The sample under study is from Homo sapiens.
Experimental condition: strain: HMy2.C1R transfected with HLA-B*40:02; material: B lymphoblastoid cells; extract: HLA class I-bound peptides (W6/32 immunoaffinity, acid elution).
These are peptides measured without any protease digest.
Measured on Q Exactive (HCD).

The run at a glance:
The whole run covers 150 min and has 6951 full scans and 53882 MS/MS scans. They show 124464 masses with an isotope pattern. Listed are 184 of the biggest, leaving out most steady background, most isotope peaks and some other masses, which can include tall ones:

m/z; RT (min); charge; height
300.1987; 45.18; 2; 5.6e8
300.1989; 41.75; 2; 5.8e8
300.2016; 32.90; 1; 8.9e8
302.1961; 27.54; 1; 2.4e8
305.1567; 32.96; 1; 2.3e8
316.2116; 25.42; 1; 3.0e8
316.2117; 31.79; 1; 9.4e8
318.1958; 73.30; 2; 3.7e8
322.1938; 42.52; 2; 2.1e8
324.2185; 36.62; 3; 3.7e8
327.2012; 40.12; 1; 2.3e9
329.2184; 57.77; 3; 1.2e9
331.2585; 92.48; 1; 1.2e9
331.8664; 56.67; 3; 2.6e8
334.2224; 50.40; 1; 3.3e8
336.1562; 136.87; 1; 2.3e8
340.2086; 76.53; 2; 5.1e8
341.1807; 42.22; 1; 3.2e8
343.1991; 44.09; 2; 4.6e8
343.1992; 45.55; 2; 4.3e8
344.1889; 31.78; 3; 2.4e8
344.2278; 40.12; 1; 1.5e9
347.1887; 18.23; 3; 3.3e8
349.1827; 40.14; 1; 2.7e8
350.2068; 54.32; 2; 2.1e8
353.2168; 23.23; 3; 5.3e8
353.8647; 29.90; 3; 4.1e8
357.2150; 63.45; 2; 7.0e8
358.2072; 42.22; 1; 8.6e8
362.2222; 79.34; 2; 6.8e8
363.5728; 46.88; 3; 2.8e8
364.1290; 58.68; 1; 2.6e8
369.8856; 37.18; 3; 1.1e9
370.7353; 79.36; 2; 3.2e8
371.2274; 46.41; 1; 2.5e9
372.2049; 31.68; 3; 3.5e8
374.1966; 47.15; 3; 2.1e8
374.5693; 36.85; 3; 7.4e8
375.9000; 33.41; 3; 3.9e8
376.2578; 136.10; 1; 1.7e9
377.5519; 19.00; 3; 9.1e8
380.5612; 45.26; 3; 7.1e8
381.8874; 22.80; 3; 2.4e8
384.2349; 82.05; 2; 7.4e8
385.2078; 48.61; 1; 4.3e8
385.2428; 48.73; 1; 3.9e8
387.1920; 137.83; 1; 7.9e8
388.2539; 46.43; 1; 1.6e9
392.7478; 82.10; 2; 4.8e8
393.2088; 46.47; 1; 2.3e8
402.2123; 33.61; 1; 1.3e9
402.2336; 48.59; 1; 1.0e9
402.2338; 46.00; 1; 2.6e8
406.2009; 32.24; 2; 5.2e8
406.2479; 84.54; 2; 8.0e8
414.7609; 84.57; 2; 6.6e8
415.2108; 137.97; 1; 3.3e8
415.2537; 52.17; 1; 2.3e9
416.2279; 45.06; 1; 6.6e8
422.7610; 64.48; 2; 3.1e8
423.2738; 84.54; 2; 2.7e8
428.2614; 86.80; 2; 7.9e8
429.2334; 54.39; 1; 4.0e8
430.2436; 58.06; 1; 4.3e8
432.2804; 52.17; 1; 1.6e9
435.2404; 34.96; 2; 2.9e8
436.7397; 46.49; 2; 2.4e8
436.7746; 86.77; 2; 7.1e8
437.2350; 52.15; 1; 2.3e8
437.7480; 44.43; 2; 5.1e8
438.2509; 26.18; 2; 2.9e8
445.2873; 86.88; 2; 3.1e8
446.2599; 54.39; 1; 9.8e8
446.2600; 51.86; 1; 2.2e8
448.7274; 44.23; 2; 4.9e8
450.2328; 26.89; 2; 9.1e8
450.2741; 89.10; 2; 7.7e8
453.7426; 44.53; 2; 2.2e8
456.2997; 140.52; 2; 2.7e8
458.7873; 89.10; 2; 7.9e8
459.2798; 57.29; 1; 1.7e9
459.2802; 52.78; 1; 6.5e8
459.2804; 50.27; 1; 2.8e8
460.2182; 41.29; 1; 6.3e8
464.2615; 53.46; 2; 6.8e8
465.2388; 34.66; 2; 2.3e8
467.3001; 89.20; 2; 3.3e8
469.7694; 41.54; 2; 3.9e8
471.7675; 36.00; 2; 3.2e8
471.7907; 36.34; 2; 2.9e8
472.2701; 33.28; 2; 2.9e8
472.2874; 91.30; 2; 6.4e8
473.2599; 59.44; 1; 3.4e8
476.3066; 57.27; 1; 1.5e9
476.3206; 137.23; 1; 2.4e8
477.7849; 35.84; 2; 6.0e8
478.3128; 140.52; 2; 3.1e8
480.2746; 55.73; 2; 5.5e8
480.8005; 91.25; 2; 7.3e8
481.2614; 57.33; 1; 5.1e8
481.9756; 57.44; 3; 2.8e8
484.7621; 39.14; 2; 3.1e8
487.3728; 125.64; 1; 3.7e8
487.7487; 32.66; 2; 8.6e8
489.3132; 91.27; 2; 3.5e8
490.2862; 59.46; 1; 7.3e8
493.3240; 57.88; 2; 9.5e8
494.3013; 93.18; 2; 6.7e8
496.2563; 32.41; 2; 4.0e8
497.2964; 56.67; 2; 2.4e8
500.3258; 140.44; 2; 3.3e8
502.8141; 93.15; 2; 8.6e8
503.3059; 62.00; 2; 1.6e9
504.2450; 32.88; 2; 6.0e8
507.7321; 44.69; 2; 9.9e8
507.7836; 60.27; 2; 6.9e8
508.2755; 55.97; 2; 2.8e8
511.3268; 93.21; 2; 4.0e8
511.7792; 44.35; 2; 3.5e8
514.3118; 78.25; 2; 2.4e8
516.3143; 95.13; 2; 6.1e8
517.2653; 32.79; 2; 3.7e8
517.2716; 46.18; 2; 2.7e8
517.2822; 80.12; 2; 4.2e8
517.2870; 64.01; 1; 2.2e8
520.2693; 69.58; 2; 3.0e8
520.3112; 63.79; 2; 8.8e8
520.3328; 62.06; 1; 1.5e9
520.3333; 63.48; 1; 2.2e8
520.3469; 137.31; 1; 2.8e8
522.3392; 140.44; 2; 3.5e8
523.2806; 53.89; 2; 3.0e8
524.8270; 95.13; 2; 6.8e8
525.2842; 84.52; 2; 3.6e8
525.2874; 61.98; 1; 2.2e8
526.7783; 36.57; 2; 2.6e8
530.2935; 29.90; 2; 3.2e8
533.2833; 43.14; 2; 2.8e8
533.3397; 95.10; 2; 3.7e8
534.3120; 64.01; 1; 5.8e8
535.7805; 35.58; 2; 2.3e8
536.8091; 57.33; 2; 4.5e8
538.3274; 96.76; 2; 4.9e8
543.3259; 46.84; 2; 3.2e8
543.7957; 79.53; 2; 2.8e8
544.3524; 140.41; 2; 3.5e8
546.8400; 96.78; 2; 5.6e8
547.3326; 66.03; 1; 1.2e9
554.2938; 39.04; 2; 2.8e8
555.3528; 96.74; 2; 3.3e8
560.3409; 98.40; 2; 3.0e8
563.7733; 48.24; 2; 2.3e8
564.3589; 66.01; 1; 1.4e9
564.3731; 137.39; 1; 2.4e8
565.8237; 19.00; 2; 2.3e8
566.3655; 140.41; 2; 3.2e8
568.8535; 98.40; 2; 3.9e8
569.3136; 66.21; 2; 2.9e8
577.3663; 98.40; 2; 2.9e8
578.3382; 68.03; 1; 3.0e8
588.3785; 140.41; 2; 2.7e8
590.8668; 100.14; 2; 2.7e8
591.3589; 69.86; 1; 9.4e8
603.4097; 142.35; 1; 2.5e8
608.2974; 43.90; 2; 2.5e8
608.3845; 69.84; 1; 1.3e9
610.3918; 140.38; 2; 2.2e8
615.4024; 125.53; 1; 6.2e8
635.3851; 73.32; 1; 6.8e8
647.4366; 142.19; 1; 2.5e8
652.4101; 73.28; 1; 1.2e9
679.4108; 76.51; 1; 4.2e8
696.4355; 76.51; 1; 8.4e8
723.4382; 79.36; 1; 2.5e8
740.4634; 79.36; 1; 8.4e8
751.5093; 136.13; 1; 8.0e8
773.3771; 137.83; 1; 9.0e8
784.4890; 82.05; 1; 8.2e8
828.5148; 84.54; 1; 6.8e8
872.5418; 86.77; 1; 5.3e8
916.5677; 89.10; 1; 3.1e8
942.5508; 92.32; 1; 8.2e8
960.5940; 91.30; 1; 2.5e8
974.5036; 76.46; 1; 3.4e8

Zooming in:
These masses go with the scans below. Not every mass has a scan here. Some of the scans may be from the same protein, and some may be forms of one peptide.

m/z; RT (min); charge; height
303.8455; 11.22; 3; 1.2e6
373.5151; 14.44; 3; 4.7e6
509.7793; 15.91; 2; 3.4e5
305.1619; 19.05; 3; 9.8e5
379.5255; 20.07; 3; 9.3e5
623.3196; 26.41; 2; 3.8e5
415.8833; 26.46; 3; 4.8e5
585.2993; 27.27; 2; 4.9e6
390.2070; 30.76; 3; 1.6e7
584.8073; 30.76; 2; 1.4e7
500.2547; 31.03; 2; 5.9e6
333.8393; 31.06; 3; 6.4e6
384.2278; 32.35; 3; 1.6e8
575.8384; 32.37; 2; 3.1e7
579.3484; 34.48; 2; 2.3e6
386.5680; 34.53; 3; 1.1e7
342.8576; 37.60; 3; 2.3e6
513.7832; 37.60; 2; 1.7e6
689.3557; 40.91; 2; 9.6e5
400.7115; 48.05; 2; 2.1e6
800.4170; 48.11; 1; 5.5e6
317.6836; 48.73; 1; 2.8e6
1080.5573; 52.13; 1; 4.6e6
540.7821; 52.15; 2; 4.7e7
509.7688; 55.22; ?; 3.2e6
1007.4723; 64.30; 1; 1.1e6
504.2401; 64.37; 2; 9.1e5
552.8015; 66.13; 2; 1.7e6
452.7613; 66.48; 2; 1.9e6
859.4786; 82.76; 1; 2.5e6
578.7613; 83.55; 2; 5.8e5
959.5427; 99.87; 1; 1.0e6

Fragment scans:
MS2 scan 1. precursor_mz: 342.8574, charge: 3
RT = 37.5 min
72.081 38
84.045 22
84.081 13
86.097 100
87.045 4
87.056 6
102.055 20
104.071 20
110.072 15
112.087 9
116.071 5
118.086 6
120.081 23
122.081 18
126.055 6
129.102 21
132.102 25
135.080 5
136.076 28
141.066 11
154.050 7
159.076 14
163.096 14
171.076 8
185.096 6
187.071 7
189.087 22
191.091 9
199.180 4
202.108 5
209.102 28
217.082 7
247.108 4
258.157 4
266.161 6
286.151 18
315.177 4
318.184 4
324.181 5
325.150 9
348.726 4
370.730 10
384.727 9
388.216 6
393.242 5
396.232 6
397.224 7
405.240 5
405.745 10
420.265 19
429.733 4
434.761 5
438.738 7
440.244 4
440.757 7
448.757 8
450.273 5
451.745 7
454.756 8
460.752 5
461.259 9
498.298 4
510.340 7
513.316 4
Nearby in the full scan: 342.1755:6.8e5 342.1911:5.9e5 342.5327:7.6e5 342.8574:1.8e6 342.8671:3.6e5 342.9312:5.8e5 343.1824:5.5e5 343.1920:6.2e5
Peptide: SENSVHKLL
P(correct): 98%
Assignments: 72.081 immonium V, 84.045 immonium E-H2O, 84.081 immonium K-NH3, 86.097 immonium L/I, 87.056 immonium N, 102.055 immonium E, 110.072 immonium H, 132.102 y1, 189.087 a2, 217.082 b2, 348.726 y6 2+, 405.745 y7 2+, 461.259 y8-H2O 2+, 510.340 y4

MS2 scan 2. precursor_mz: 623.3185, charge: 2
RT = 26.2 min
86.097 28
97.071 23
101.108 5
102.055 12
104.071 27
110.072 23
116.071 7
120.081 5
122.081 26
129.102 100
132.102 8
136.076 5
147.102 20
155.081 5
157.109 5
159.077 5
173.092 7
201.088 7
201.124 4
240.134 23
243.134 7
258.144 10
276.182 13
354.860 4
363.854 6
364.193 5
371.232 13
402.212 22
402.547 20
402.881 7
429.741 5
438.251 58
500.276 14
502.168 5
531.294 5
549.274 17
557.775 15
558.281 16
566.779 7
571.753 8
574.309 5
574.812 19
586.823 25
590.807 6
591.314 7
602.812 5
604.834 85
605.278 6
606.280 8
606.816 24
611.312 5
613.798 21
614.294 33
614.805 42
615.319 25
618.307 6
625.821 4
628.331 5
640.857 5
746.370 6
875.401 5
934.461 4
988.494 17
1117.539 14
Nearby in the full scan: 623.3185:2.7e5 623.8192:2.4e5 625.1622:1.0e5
Peptide: KEIEQKDNEI
P(correct): 99%
Assignments: 86.097 immonium L/I, 101.108 a1, 102.055 immonium E, 132.102 y1, 240.134 b2-H2O, 243.134 y2-H2O, 258.144 b2, 371.232 b3, 500.276 b4, 557.775 b9 2+, 558.281 b9 2+ iso1, 611.312 b5-NH3, 614.805 p-NH3 2+, 618.307 y5, 628.331 b5, 746.370 y6, 875.401 y7, 988.494 y8, 1117.539 y9

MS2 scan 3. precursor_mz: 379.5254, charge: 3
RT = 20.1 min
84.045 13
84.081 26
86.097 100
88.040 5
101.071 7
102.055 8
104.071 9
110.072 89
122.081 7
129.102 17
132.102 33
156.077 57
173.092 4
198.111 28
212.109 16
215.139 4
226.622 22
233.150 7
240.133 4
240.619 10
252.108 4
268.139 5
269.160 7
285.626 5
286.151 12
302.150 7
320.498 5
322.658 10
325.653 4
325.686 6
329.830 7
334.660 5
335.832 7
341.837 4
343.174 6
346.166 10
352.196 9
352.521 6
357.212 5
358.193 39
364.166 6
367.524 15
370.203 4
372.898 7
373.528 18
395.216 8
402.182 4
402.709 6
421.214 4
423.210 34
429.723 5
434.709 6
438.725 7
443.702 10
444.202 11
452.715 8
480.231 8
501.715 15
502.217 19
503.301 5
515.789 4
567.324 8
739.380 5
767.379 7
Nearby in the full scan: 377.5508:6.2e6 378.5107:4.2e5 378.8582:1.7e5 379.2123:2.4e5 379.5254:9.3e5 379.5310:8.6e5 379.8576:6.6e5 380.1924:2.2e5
Peptide: REHM[Oxidation]GQLLH
P(correct): 99%
Assignments: 84.045 immonium E-H2O, 86.097 immonium L/I, 101.071 immonium Q, 102.055 immonium E, 110.072 immonium H, 156.077 y1, 212.109 b3 2+, 268.139 b2-H2O, 269.160 y2, 285.626 b4 2+, 286.151 b2, 358.193 p-CH4SO 3+, 395.216 a3, 423.210 b3, 434.709 b7 2+, 567.324 y5

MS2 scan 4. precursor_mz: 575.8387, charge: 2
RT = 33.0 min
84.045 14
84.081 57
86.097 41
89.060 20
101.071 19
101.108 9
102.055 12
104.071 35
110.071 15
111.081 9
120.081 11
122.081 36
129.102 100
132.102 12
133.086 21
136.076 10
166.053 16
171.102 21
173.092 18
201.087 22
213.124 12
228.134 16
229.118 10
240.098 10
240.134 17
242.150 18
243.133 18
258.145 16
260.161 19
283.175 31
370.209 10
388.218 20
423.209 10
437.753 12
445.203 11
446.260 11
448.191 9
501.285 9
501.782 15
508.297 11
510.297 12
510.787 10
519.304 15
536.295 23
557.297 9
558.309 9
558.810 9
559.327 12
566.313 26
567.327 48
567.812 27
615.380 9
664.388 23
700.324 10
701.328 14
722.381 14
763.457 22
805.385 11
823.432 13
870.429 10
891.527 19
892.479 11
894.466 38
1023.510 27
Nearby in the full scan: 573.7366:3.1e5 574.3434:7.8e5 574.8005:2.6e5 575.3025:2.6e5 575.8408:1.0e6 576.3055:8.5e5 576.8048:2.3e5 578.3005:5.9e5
Peptide: REHIKVQQL
P(correct): 99%
Assignments: 84.045 immonium E-H2O, 84.081 immonium K-NH3, 86.097 immonium L/I, 101.071 immonium Q, 101.108 immonium K, 102.055 immonium E, 110.071 immonium H, 132.102 y1, 242.150 y2-H2O, 243.133 y2-NH3, 260.161 y2, 370.209 y3-H2O, 388.218 y3, 423.209 b3, 437.753 b7-NH3 2+, 446.260 b7 2+, 501.285 b8-H2O 2+, 501.782 b8-NH3 2+, 508.297 a4, 510.297 b8 2+, 536.295 b4, 567.327 p-NH3 2+, 615.380 y5, 664.388 b5, 763.457 b6, 891.527 b7
Apparently also in the isolation window: KEATYGERVV, 2+, precursor 576.31. Ions: 258.145 b2, 722.381 y6, 823.432 y7, 894.466 y8, 1023.510 y9

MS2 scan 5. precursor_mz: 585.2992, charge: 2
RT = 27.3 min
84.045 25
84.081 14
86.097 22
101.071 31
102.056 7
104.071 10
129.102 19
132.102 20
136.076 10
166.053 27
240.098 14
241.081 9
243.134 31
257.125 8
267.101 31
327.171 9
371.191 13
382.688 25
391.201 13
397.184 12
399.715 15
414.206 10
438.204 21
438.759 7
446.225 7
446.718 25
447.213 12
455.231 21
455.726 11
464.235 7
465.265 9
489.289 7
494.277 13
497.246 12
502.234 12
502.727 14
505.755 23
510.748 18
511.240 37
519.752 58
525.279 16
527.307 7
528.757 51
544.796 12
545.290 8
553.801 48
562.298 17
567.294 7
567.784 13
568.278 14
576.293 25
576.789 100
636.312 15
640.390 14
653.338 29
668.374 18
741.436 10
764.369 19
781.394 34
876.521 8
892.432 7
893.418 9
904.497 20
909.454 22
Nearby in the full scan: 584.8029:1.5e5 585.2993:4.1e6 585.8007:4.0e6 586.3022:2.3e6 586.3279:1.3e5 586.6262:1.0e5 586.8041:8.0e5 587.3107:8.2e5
Peptide: [Gln->pyro-Glu]-QERKQQQEL
P(correct): 99%
Assignments: 84.045 a1, 84.081 immonium K-NH3, 86.097 immonium L/I, 101.071 immonium Q, 102.056 immonium E, 132.102 y1, 241.081 b2, 243.134 y2-H2O, 257.125 internal QQ, 327.171 b5 2+, 371.191 y3-H2O, 382.688 b6-NH3 2+, 391.201 b6 2+, 397.184 b3, 446.225 b7-H2O 2+, 446.718 b7-NH3 2+, 455.231 b7 2+, 465.265 y7 2+, 510.748 b8-H2O 2+, 511.240 b8-NH3 2+, 519.752 b8 2+, 525.279 b4, 576.293 p-H2O 2+, 576.789 p-NH3 2+, 636.312 b5-NH3, 653.338 b5, 764.369 b6-NH3, 781.394 b6, 892.432 b7-NH3, 909.454 b7
Apparently also in the isolation window: RQNKLTYTM[Oxidation], 2+, precursor 585.80. Ions: 166.053 y1, 267.101 y2, 527.307 b4, 640.390 b5, 741.436 b6, 904.497 b7

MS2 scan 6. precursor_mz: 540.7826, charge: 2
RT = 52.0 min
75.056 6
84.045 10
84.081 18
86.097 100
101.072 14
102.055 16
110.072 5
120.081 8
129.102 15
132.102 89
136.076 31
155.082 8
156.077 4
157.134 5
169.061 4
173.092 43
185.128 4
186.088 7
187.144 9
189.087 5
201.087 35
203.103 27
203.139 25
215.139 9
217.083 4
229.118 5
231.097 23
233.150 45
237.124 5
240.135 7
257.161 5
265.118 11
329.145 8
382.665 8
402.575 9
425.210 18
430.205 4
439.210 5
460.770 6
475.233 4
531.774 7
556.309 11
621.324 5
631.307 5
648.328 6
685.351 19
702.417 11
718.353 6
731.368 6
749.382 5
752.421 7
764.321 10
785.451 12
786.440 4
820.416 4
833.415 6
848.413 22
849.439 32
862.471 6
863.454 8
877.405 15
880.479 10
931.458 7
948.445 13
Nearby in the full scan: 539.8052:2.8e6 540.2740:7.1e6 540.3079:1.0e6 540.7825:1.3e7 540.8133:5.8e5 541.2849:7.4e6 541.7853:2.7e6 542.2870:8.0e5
Peptide: AEQKVEYTL
P(correct): 99%
Assignments: 84.045 immonium E-H2O, 84.081 immonium K-NH3, 86.097 immonium L/I, 101.072 immonium Q, 102.055 immonium E, 132.102 y1, 136.076 immonium Y, 173.092 a2, 201.087 b2, 215.139 y2-H2O, 229.118 internal VE, 233.150 y2, 237.124 internal YT-CO, 257.161 internal QK, 265.118 internal YT, 329.145 b3, 475.233 b8 2+, 531.774 p-H2O 2+, 556.309 b5, 685.351 b6, 752.421 y6, 820.416 a7, 848.413 b7, 862.471 y7-H2O, 863.454 y7-NH3, 880.479 y7, 931.458 b8-H2O

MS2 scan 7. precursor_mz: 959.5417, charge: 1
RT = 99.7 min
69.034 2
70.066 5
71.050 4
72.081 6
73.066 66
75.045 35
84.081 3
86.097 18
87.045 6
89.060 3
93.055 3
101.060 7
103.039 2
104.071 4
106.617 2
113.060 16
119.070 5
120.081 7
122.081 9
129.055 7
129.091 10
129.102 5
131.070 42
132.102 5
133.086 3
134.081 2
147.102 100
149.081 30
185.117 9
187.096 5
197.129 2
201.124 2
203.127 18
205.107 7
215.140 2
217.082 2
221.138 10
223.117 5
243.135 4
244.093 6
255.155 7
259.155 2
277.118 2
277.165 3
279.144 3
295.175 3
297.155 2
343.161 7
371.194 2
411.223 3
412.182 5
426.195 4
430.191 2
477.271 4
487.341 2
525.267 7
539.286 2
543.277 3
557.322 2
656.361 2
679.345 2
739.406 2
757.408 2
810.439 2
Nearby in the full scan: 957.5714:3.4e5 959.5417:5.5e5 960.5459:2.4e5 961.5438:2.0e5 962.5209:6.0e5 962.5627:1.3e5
Peptide: NEVSLLTAL
P(correct): 85%
Competing matches: none of these (15%)
Assignments: 72.081 immonium V, 86.097 immonium L/I, 132.102 y1, 244.093 b2, 343.161 b3, 412.182 b4-H2O, 430.191 b4, 525.267 b5-H2O, 543.277 b5, 656.361 b6, 757.408 b7, 810.439 b8-H2O

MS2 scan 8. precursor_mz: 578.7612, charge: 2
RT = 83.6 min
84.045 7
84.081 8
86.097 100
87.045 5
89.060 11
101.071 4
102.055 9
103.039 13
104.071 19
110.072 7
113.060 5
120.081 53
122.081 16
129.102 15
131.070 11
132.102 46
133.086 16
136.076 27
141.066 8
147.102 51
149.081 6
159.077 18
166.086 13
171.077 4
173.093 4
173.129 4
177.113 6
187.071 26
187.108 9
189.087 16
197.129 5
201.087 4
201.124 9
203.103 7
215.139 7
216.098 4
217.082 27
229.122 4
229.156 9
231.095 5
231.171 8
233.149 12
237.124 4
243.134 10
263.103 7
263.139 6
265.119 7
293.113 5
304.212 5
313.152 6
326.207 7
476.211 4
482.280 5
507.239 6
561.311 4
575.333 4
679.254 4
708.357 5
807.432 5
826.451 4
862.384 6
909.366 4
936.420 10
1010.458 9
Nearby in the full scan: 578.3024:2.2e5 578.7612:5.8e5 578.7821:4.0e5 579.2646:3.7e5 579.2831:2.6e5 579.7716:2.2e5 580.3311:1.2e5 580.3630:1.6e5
Peptide: GEFDPTNYTL
P(correct): 90%
Assignments: 84.045 immonium E-H2O, 86.097 immonium L/I, 102.055 immonium E, 120.081 immonium F, 132.102 y1, 136.076 immonium Y, 159.077 a2, 187.071 b2, 215.139 y2-H2O, 233.149 y2, 313.152 internal PTN, 476.211 internal PTNY, 708.357 y6

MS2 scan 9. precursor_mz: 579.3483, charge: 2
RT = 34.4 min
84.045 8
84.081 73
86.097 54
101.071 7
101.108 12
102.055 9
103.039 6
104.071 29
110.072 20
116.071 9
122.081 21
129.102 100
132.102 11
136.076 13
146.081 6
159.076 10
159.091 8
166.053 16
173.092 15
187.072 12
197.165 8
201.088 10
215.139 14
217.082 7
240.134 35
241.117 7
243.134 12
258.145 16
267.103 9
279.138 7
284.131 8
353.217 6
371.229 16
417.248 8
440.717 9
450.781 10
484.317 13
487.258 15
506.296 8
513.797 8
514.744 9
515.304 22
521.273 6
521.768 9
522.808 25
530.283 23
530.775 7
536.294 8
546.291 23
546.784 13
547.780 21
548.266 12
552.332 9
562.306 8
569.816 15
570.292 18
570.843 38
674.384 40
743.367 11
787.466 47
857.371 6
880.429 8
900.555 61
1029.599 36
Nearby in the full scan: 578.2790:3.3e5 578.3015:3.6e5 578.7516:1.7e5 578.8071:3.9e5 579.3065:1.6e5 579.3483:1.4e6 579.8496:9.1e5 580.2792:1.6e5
Peptide: KEILKEREL
P(correct): 99%
Assignments: 84.045 immonium E-H2O, 84.081 immonium K-NH3, 86.097 immonium L/I, 101.108 a1, 102.055 immonium E, 132.102 y1, 240.134 b2-H2O, 241.117 b2-NH3, 243.134 y2-H2O, 258.145 b2, 353.217 b3-H2O, 371.229 b3, 417.248 y3, 450.781 y7 2+, 484.317 b4, 506.296 y8-H2O 2+, 513.797 b8 2+, 515.304 y8 2+, 546.291 y4, 570.843 p-NH3 2+, 674.384 y5, 787.466 y6, 900.555 y7, 1029.599 y8

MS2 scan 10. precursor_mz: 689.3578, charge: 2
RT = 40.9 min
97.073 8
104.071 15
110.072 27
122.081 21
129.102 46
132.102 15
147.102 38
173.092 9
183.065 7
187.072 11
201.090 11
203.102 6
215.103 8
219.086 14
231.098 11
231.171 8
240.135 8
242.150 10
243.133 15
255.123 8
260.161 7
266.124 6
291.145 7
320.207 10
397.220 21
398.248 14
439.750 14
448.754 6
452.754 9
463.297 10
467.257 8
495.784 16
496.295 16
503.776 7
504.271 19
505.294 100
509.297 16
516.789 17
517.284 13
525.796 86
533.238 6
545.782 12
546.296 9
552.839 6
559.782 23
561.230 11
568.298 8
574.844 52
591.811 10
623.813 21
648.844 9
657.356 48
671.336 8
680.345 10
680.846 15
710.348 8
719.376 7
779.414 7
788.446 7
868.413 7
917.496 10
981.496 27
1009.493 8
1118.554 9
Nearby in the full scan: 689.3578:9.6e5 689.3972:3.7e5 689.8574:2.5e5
Peptide: REHM[Oxidation]GQLLHQL
P(correct): 90%
Assignments: 110.072 immonium H, 132.102 y1, 242.150 y2-H2O, 243.133 y2-NH3, 260.161 y2, 397.220 y3, 559.782 b9 2+, 623.813 b10 2+, 657.356 p-CH4SO 2+, 680.846 p-NH3 2+, 868.413 b7, 917.496 b8-CH4SO, 981.496 b8, 1118.554 b9

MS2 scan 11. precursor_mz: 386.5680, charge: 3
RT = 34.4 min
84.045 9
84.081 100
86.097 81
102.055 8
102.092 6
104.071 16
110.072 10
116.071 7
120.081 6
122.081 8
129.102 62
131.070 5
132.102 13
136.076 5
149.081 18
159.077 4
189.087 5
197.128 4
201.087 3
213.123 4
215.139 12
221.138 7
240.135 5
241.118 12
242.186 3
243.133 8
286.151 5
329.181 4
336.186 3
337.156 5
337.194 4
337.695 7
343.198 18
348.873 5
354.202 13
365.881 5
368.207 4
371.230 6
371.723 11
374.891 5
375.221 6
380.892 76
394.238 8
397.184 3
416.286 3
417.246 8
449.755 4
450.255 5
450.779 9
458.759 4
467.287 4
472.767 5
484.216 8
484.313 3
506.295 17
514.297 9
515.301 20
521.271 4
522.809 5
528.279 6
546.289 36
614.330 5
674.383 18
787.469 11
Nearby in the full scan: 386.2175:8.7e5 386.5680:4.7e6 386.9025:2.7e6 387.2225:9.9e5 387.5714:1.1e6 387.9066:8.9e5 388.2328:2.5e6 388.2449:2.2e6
The same neutral mass as scan 9, in a different charge state and at about the same time. Shared peaks include scan 9's b4, y1, y3, y4, y5, y6, y7 2+ and y8 2+.
Peptide: KEILKEREL
P(correct): 99%
Assignments: 84.045 immonium E-H2O, 84.081 immonium K-NH3, 86.097 immonium L/I, 102.055 immonium E, 132.102 y1, 240.135 b2-H2O, 241.118 b2-NH3, 242.186 internal LK, 243.133 y2-H2O, 286.151 internal ER, 329.181 y5-NH3 2+, 337.695 y5 2+, 354.202 b3-NH3, 371.230 b3, 380.892 p-NH3 3+, 394.238 y6 2+, 417.246 y3, 450.779 y7 2+, 467.287 b4-NH3, 484.313 b4, 506.295 y8-H2O 2+, 515.301 y8 2+, 528.279 y4-H2O, 546.289 y4, 674.383 y5, 787.469 y6

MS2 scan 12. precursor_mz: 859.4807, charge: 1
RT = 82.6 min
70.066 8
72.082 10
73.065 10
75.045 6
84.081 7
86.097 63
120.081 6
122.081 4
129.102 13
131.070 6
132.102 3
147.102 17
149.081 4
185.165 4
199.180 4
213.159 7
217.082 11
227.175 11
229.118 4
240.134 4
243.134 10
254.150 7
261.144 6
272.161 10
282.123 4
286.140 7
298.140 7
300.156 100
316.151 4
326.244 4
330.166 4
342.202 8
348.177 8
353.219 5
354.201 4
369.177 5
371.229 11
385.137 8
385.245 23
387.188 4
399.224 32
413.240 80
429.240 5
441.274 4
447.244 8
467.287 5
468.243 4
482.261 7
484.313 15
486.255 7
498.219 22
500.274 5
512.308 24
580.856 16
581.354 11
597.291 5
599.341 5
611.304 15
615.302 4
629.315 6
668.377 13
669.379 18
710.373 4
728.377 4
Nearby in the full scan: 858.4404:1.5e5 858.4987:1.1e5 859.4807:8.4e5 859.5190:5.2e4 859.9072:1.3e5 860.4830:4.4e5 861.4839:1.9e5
Peptide: ADIIVSEL
P(correct): 70%
Competing matches: VEALSVEL (20%)
More than one sequence is compatible with the scan.
Assignments (best match): 72.082 immonium V, 86.097 immonium L/I, 132.102 y1, 185.165 internal IV-CO, 199.180 internal II-CO, 213.159 internal IV, 217.082 internal SE, 227.175 internal II, 229.118 internal DI, 243.134 y2-H2O, 261.144 y2, 272.161 a3, 298.140 internal VSE-H2O, 300.156 b3, 316.151 internal VSE, 326.244 internal IIV, 330.166 y3-H2O, 342.202 internal DII, 348.177 y3, 385.245 a4, 413.240 b4, 441.274 internal DIIV, 447.244 y4, 484.313 a5, 512.308 b5, 599.341 b6, 710.373 b7-H2O, 728.377 b7

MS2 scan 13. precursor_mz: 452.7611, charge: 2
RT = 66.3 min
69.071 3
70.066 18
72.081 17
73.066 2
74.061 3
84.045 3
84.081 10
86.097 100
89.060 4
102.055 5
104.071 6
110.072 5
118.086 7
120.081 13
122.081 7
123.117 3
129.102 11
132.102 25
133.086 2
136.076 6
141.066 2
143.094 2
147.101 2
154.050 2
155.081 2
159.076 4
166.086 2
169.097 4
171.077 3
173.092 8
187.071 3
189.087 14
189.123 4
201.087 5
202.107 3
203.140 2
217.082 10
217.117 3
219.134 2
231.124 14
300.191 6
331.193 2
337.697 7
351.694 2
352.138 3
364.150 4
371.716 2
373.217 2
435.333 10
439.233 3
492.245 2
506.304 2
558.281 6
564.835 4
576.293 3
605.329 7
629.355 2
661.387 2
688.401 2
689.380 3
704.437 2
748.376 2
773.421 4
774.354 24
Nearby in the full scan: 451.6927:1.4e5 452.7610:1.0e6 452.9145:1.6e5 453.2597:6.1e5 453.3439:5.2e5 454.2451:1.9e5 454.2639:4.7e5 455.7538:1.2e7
Peptide: AEKYLPAL
P(correct): 99%
Assignments: 70.066 immonium P, 84.045 immonium E-H2O, 84.081 immonium K-NH3, 86.097 immonium L/I, 102.055 immonium E, 132.102 y1, 136.076 immonium Y, 169.097 internal PA, 173.092 a2, 201.087 b2, 203.140 y2, 300.191 y3, 351.694 b6 2+, 492.245 b4, 605.329 b5, 704.437 y6, 773.421 b7

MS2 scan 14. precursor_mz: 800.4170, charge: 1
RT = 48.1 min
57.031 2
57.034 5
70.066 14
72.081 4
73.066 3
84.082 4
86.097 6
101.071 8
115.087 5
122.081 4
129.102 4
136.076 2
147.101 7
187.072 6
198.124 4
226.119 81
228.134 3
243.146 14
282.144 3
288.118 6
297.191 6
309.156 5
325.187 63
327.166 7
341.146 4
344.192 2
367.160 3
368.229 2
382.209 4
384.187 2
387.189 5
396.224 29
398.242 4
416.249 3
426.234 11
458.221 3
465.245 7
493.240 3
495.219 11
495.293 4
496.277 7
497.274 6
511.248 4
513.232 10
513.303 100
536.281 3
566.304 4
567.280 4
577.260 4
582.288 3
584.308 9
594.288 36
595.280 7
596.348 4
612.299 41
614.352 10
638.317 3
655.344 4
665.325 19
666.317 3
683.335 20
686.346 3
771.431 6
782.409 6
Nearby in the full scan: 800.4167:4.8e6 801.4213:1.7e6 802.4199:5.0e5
Peptide: GETPQVAV
P(correct): 99%
Assignments: 70.066 immonium P, 72.081 immonium V, 101.071 immonium Q, 187.072 b2, 198.124 internal PQ-CO, 226.119 internal PQ, 228.134 internal QV, 288.118 b3, 309.156 internal TPQ-H2O, 325.187 internal PQV, 327.166 internal TPQ, 367.160 b4-H2O, 396.224 internal PQVA, 398.242 y4-H2O, 416.249 y4, 426.234 internal TPQV, 495.219 b5-H2O, 496.277 y5-NH3, 513.232 b5, 513.303 y5, 584.308 a6, 594.288 b6-H2O, 595.280 b6-NH3, 596.348 y6-H2O, 612.299 b6, 614.352 y6, 655.344 a7, 665.325 b7-H2O, 666.317 b7-NH3, 683.335 b7, 782.409 p-H2O

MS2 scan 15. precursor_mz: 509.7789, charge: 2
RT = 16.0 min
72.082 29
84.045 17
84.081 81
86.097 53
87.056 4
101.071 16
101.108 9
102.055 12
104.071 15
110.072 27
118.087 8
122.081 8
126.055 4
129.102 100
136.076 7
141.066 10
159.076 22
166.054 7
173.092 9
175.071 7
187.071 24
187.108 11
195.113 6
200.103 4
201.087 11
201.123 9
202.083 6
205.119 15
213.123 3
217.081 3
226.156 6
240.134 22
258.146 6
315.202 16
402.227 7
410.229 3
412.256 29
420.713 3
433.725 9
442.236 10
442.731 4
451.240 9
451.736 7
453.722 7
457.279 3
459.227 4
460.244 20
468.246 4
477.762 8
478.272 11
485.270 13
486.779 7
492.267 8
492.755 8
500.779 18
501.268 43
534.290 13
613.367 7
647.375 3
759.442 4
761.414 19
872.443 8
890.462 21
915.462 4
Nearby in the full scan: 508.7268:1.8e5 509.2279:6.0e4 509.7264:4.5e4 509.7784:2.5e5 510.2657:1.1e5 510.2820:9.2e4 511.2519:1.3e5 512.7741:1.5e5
Peptide: KENIKNSSV
P(correct): 99%
Assignments: 72.082 immonium V, 84.045 immonium E-H2O, 84.081 immonium K-NH3, 86.097 immonium L/I, 87.056 immonium N, 101.108 a1, 102.055 immonium E, 118.087 y1, 187.108 y2-H2O, 205.119 y2, 240.134 b2-H2O, 258.146 b2, 442.236 b8-H2O 2+, 442.731 b8-NH3 2+, 451.240 b8 2+, 457.279 a4, 468.246 b4-NH3, 485.270 b4, 500.779 p-H2O 2+, 501.268 p-NH3 2+, 534.290 y5, 613.367 b5, 647.375 y6, 761.414 y7, 872.443 y8-H2O, 890.462 y8

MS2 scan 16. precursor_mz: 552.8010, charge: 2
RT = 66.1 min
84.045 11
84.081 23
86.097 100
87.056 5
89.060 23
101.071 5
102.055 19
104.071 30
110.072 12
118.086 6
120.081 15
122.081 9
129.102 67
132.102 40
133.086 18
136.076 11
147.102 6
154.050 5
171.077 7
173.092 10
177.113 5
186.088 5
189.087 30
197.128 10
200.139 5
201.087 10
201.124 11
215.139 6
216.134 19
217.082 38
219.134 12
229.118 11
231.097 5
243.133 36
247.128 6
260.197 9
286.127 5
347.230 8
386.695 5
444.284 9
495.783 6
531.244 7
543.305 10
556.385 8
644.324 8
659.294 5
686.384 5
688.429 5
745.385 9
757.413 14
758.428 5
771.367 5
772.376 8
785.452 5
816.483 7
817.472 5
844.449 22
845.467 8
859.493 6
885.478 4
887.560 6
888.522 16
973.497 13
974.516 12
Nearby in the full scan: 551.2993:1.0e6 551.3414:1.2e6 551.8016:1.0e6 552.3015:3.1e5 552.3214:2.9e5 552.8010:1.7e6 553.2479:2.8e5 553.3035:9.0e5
Peptide: SEASRLTVEL
P(correct): 99%
Assignments: 84.045 immonium E-H2O, 86.097 immonium L/I, 102.055 immonium E, 132.102 y1, 189.087 a2, 217.082 b2, 243.133 y2-H2O, 531.244 b5, 644.324 b6, 745.385 b7, 817.472 y7, 844.449 b8, 888.522 y8, 973.497 b9
Apparently also in the isolation window: SEAKDLISKL, 2+, precursor 552.32. Ions: 260.197 y2, 347.230 y3, 688.429 y6, 757.413 b7, 887.560 y8

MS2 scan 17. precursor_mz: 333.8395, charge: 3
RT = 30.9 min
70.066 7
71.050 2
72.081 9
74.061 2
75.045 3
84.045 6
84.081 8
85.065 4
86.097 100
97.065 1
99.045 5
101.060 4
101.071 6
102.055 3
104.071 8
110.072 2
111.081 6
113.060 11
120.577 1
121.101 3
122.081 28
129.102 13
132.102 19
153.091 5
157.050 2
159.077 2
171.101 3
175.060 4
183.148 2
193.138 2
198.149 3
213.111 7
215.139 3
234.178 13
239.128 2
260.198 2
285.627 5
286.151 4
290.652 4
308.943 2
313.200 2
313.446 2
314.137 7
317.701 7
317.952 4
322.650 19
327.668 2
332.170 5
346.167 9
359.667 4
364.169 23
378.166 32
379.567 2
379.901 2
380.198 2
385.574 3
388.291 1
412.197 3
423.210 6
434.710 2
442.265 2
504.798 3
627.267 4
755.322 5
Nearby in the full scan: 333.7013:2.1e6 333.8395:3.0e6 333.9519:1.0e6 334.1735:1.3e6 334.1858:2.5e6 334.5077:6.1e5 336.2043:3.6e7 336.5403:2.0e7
Compared with scan 3, the neutral mass is about 137.06 Da lighter. The peaks in common include scan 3's b2, b3, b4 2+ and b7 2+. Shifted by that mass: scan 3's y2 to 132.102 (y1 here).
Peptide: REHM[Oxidation]GQLL
P(correct): 99%
Assignments: 84.045 immonium E-H2O, 86.097 immonium L/I, 101.071 immonium Q, 102.055 immonium E, 110.072 immonium H, 132.102 y1, 285.627 b4 2+, 286.151 b2, 314.137 b5 2+, 378.166 b6 2+, 423.210 b3, 434.710 b7 2+, 627.267 b5, 755.322 b6

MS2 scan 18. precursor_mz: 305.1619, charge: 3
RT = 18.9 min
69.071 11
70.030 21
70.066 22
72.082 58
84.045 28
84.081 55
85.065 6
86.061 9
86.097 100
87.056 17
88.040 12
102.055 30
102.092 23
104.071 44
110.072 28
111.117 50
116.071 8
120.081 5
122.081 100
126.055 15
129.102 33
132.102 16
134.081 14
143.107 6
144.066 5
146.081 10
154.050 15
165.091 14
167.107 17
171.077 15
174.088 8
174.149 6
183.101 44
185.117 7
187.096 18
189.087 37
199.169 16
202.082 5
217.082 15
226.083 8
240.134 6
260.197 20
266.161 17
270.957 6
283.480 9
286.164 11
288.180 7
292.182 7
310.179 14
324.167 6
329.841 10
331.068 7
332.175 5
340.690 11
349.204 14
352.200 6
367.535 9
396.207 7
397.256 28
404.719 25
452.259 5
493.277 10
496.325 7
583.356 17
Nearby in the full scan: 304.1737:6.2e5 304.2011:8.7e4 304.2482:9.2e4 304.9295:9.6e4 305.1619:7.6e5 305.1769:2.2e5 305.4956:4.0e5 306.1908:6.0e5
Against scan 1, the neutral mass is about 113.09 Da lighter. The peaks in common include scan 1's b2 and y1. Moved by the same mass, divided by the ion's charge: that scan's y4 to 397.256 (y3 here), y6 2+ to 292.182 (y5 2+ here), y7 2+ to 349.204 (y6 2+ here).
Peptide: SENSVHKL
P(correct): 99%
Assignments: 72.082 immonium V, 84.045 immonium E-H2O, 84.081 immonium K-NH3, 86.097 immonium L/I, 87.056 immonium N, 102.055 immonium E, 110.072 immonium H, 132.102 y1, 189.087 a2, 217.082 b2, 260.197 y2, 292.182 y5 2+, 324.167 internal SVH, 340.690 y6-NH3 2+, 349.204 y6 2+, 397.256 y3, 404.719 y7-H2O 2+, 452.259 internal SVHK, 496.325 y4, 583.356 y5

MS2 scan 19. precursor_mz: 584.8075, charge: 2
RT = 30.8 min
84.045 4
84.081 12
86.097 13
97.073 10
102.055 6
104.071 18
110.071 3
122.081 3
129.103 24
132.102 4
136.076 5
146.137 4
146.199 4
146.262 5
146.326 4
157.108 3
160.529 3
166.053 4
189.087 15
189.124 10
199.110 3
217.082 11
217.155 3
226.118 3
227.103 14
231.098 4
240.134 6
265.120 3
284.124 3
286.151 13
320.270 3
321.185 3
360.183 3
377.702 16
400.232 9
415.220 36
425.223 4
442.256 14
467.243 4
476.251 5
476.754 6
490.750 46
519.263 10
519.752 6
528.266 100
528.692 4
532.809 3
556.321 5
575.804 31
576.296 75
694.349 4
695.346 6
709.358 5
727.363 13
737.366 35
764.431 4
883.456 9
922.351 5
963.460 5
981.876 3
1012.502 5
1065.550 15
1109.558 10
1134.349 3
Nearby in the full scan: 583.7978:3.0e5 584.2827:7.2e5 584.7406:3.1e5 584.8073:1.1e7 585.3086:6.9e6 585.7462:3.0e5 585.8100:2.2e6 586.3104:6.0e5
Peptide: RERPSQPEGL
P(correct): 99%
Assignments: 84.045 immonium E-H2O, 86.097 immonium L/I, 102.055 immonium E, 132.102 y1, 189.124 y2, 199.110 internal PE-CO, 226.118 internal QP, 227.103 internal PE, 284.124 internal PEG, 286.151 b2, 377.702 b6 2+, 415.220 y4, 425.223 b3-NH3, 442.256 b3, 490.750 b8 2+, 519.263 b9 2+, 575.804 p-H2O 2+, 576.296 p-NH3 2+, 709.358 y7-H2O, 727.363 y7, 737.366 b6-NH3, 883.456 y8, 963.460 b8-NH3, 1012.502 y9

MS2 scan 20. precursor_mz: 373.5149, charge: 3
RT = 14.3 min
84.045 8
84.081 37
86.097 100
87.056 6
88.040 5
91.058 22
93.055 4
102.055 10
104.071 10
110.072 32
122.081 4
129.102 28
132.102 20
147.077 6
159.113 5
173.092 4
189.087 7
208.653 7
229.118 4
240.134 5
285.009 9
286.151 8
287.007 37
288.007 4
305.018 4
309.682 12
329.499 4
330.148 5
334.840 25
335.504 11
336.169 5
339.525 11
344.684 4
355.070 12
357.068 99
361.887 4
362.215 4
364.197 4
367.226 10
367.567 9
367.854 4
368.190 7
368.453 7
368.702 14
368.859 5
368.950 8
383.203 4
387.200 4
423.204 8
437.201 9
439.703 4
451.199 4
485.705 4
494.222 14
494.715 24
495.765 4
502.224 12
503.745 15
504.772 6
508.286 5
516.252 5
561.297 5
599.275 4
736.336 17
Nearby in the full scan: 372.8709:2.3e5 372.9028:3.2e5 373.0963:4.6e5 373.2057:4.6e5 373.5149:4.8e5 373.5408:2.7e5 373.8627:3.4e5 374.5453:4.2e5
Peptide: SERPEHHNL
P(correct): 99%
Assignments: 84.045 immonium E-H2O, 86.097 immonium L/I, 87.056 immonium N, 102.055 immonium E, 110.072 immonium H, 132.102 y1, 189.087 a2, 229.118 y2-NH3, 383.203 y3, 437.201 b7 2+, 485.705 b8-NH3 2+, 494.222 b8 2+, 516.252 y8 2+, 599.275 b5, 736.336 b6

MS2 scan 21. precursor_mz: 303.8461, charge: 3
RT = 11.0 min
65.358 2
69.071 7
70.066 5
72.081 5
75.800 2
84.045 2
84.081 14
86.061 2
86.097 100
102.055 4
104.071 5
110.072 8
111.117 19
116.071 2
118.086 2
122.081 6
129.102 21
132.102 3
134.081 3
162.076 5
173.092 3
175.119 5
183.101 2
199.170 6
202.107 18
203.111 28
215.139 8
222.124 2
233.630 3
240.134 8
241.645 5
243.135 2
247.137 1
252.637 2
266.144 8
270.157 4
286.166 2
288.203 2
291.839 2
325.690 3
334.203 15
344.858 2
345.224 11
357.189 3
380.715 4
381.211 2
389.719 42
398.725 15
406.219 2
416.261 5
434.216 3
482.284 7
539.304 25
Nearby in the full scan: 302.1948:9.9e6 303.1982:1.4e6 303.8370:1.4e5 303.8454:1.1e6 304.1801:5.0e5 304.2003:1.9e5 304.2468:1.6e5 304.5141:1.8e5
Peptide: IEKGHGIR
P(correct): 99%
Assignments: 84.045 immonium E-H2O, 84.081 immonium K-NH3, 86.097 immonium L/I, 102.055 immonium E, 110.072 immonium H, 175.119 y1, 215.139 a2, 241.645 y4 2+, 243.135 b2, 270.157 y5 2+, 288.203 y2, 325.690 y6-NH3 2+, 334.203 y6 2+, 345.224 y3, 389.719 y7-H2O 2+, 398.725 y7 2+, 482.284 y4, 539.304 y5

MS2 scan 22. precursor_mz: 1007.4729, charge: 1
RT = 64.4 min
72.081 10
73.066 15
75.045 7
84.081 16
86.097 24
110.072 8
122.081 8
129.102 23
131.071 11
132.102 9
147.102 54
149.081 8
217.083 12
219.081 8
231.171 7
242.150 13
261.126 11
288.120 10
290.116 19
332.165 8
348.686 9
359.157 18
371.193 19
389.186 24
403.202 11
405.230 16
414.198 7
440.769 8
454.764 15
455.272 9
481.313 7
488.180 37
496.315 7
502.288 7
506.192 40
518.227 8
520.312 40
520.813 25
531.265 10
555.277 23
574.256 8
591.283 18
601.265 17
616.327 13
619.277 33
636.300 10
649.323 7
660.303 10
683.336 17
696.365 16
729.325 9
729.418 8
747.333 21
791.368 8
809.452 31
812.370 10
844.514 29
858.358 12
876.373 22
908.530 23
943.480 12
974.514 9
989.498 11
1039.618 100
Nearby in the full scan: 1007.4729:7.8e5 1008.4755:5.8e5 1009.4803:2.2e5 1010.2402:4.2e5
Peptide: SEAAM[Oxidation]LQEL
P(correct): 99%
Assignments: 86.097 immonium L/I, 132.102 y1, 217.083 b2, 288.120 b3, 290.116 internal AAM[Oxidation], 332.165 internal AM[Oxidation]L, 359.157 b4, 371.193 y3-H2O, 389.186 internal M[Oxidation]LQ, 403.202 internal AAM[Oxidation]L, 488.180 b5-H2O, 502.288 y4, 506.192 b5, 518.227 internal M[Oxidation]LQE, 555.277 b6-CH4SO, 591.283 a6, 601.265 b6-H2O, 619.277 b6, 649.323 y5, 683.336 b7-CH4SO, 729.325 b7-H2O, 747.333 b7, 876.373 b8, 943.480 p-CH4SO

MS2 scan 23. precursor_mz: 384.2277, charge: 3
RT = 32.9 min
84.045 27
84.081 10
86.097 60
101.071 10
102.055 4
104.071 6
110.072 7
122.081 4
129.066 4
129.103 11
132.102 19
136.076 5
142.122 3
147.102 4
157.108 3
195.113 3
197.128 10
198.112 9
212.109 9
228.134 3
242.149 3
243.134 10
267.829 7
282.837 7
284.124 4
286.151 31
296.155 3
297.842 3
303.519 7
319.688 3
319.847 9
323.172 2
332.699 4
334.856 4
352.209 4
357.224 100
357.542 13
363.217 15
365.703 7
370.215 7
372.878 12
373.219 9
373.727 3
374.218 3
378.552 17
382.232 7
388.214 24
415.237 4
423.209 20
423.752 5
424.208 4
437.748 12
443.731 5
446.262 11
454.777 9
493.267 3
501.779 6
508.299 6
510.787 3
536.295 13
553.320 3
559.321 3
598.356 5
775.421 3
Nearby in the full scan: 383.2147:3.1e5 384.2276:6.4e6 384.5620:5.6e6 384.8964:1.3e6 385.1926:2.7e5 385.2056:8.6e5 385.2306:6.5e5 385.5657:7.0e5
The same neutral mass as scan 4, in a different charge state and at about the same time. The peaks in common include that scan's b3, b4, b7 2+ and y1.
Peptide: REHIKVQQL
P(correct): 99%
Assignments: 84.045 immonium E-H2O, 84.081 immonium K-NH3, 86.097 immonium L/I, 101.071 immonium Q, 102.055 immonium E, 110.072 immonium H, 132.102 y1, 212.109 b3 2+, 242.149 y2-H2O, 243.134 y2-NH3, 286.151 b2, 332.699 b5 2+, 378.552 p-NH3 3+, 382.232 b6 2+, 423.209 b3, 437.748 b7-NH3 2+, 446.262 b7 2+, 501.779 b8-NH3 2+, 508.299 a4, 536.295 b4, 598.356 y5-NH3

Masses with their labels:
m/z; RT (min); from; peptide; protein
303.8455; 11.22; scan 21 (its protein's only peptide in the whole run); IEKGHGIR; DSP (rests on one peptide)
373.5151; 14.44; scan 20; SERPEHHNL; ZSWIM8
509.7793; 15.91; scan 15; KENIKNSSV; GMNN
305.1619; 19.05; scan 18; SENSVHKL; CPSF7
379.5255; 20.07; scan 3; REHM[Oxidation]GQLLH; EIF4G1
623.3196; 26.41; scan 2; KEIEQKDNEI; GMNN
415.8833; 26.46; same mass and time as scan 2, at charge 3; KEIEQKDNEI; GMNN
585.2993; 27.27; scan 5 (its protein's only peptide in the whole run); [Gln->pyro-Glu]-QERKQQQEL; RRP36 (rests on one peptide)
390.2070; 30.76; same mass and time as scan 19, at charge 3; RERPSQPEGL; EIF4G1
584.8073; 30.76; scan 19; RERPSQPEGL; EIF4G1
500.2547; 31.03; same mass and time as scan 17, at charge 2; REHM[Oxidation]GQLL; EIF4G1
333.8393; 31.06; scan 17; REHM[Oxidation]GQLL; EIF4G1
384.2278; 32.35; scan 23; REHIKVQQL; EIF4G1
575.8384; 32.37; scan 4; REHIKVQQL; EIF4G1
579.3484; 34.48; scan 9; KEILKEREL; YARS1
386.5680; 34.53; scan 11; KEILKEREL; YARS1
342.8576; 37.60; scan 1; SENSVHKLL; CPSF7
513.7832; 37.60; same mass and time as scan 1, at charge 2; SENSVHKLL; CPSF7
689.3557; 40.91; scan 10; REHM[Oxidation]GQLLHQL; EIF4G1
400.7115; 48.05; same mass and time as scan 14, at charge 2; GETPQVAV; EIF4G1
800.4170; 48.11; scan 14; GETPQVAV; EIF4G1
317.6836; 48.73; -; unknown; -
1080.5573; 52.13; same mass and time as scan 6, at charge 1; AEQKVEYTL; EIF4G1
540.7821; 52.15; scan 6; AEQKVEYTL; EIF4G1
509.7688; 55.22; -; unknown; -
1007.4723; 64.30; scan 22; SEAAM[Oxidation]LQEL; PRMT5
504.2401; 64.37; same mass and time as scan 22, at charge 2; SEAAM[Oxidation]LQEL; PRMT5
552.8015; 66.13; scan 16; SEASRLTVEL; ZSWIM8
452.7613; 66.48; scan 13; AEKYLPAL; YARS1
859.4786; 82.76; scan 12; ADIIVSEL (uncertain); PRMT5, if the peptide is right
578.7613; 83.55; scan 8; GEFDPTNYTL; POLD2
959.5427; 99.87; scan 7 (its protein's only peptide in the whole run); NEVSLLTAL; PPRC1 (rests on one peptide)

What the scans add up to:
- Scans 1 and 18: 2 peptides of Cleavage and polyadenylation specificity factor subunit 7 (CPSF7, Q8N684). These scans cover residues 134-142 of its 471 residues.
- Scans 2 and 15: 2 peptides of Geminin (GMNN, O75496). These scans cover residues 13-21 and 122-131 of its 209 residues.
- Scans 3, 4, 6, 10, 14, 17, 19 and 23: 7 peptides of Eukaryotic translation initiation factor 4 gamma 1 (EIF4G1, Q04637). These scans cover residues 221-228, 1015-1023, 1195-1204, 1294-1304 and 1418-1426 of its 1599 residues.
- Scans 9, 11 and 13: 2 peptides of Tyrosine--tRNA ligase, cytoplasmic (YARS1, P54577). These scans cover residues 28-36 and 195-202 of its 528 residues.
- Scans 16 and 20: 2 peptides of Zinc finger SWIM domain-containing protein 8 (ZSWIM8, A7E2V4). These scans cover residues 787-796 and 845-853 of its 1837 residues.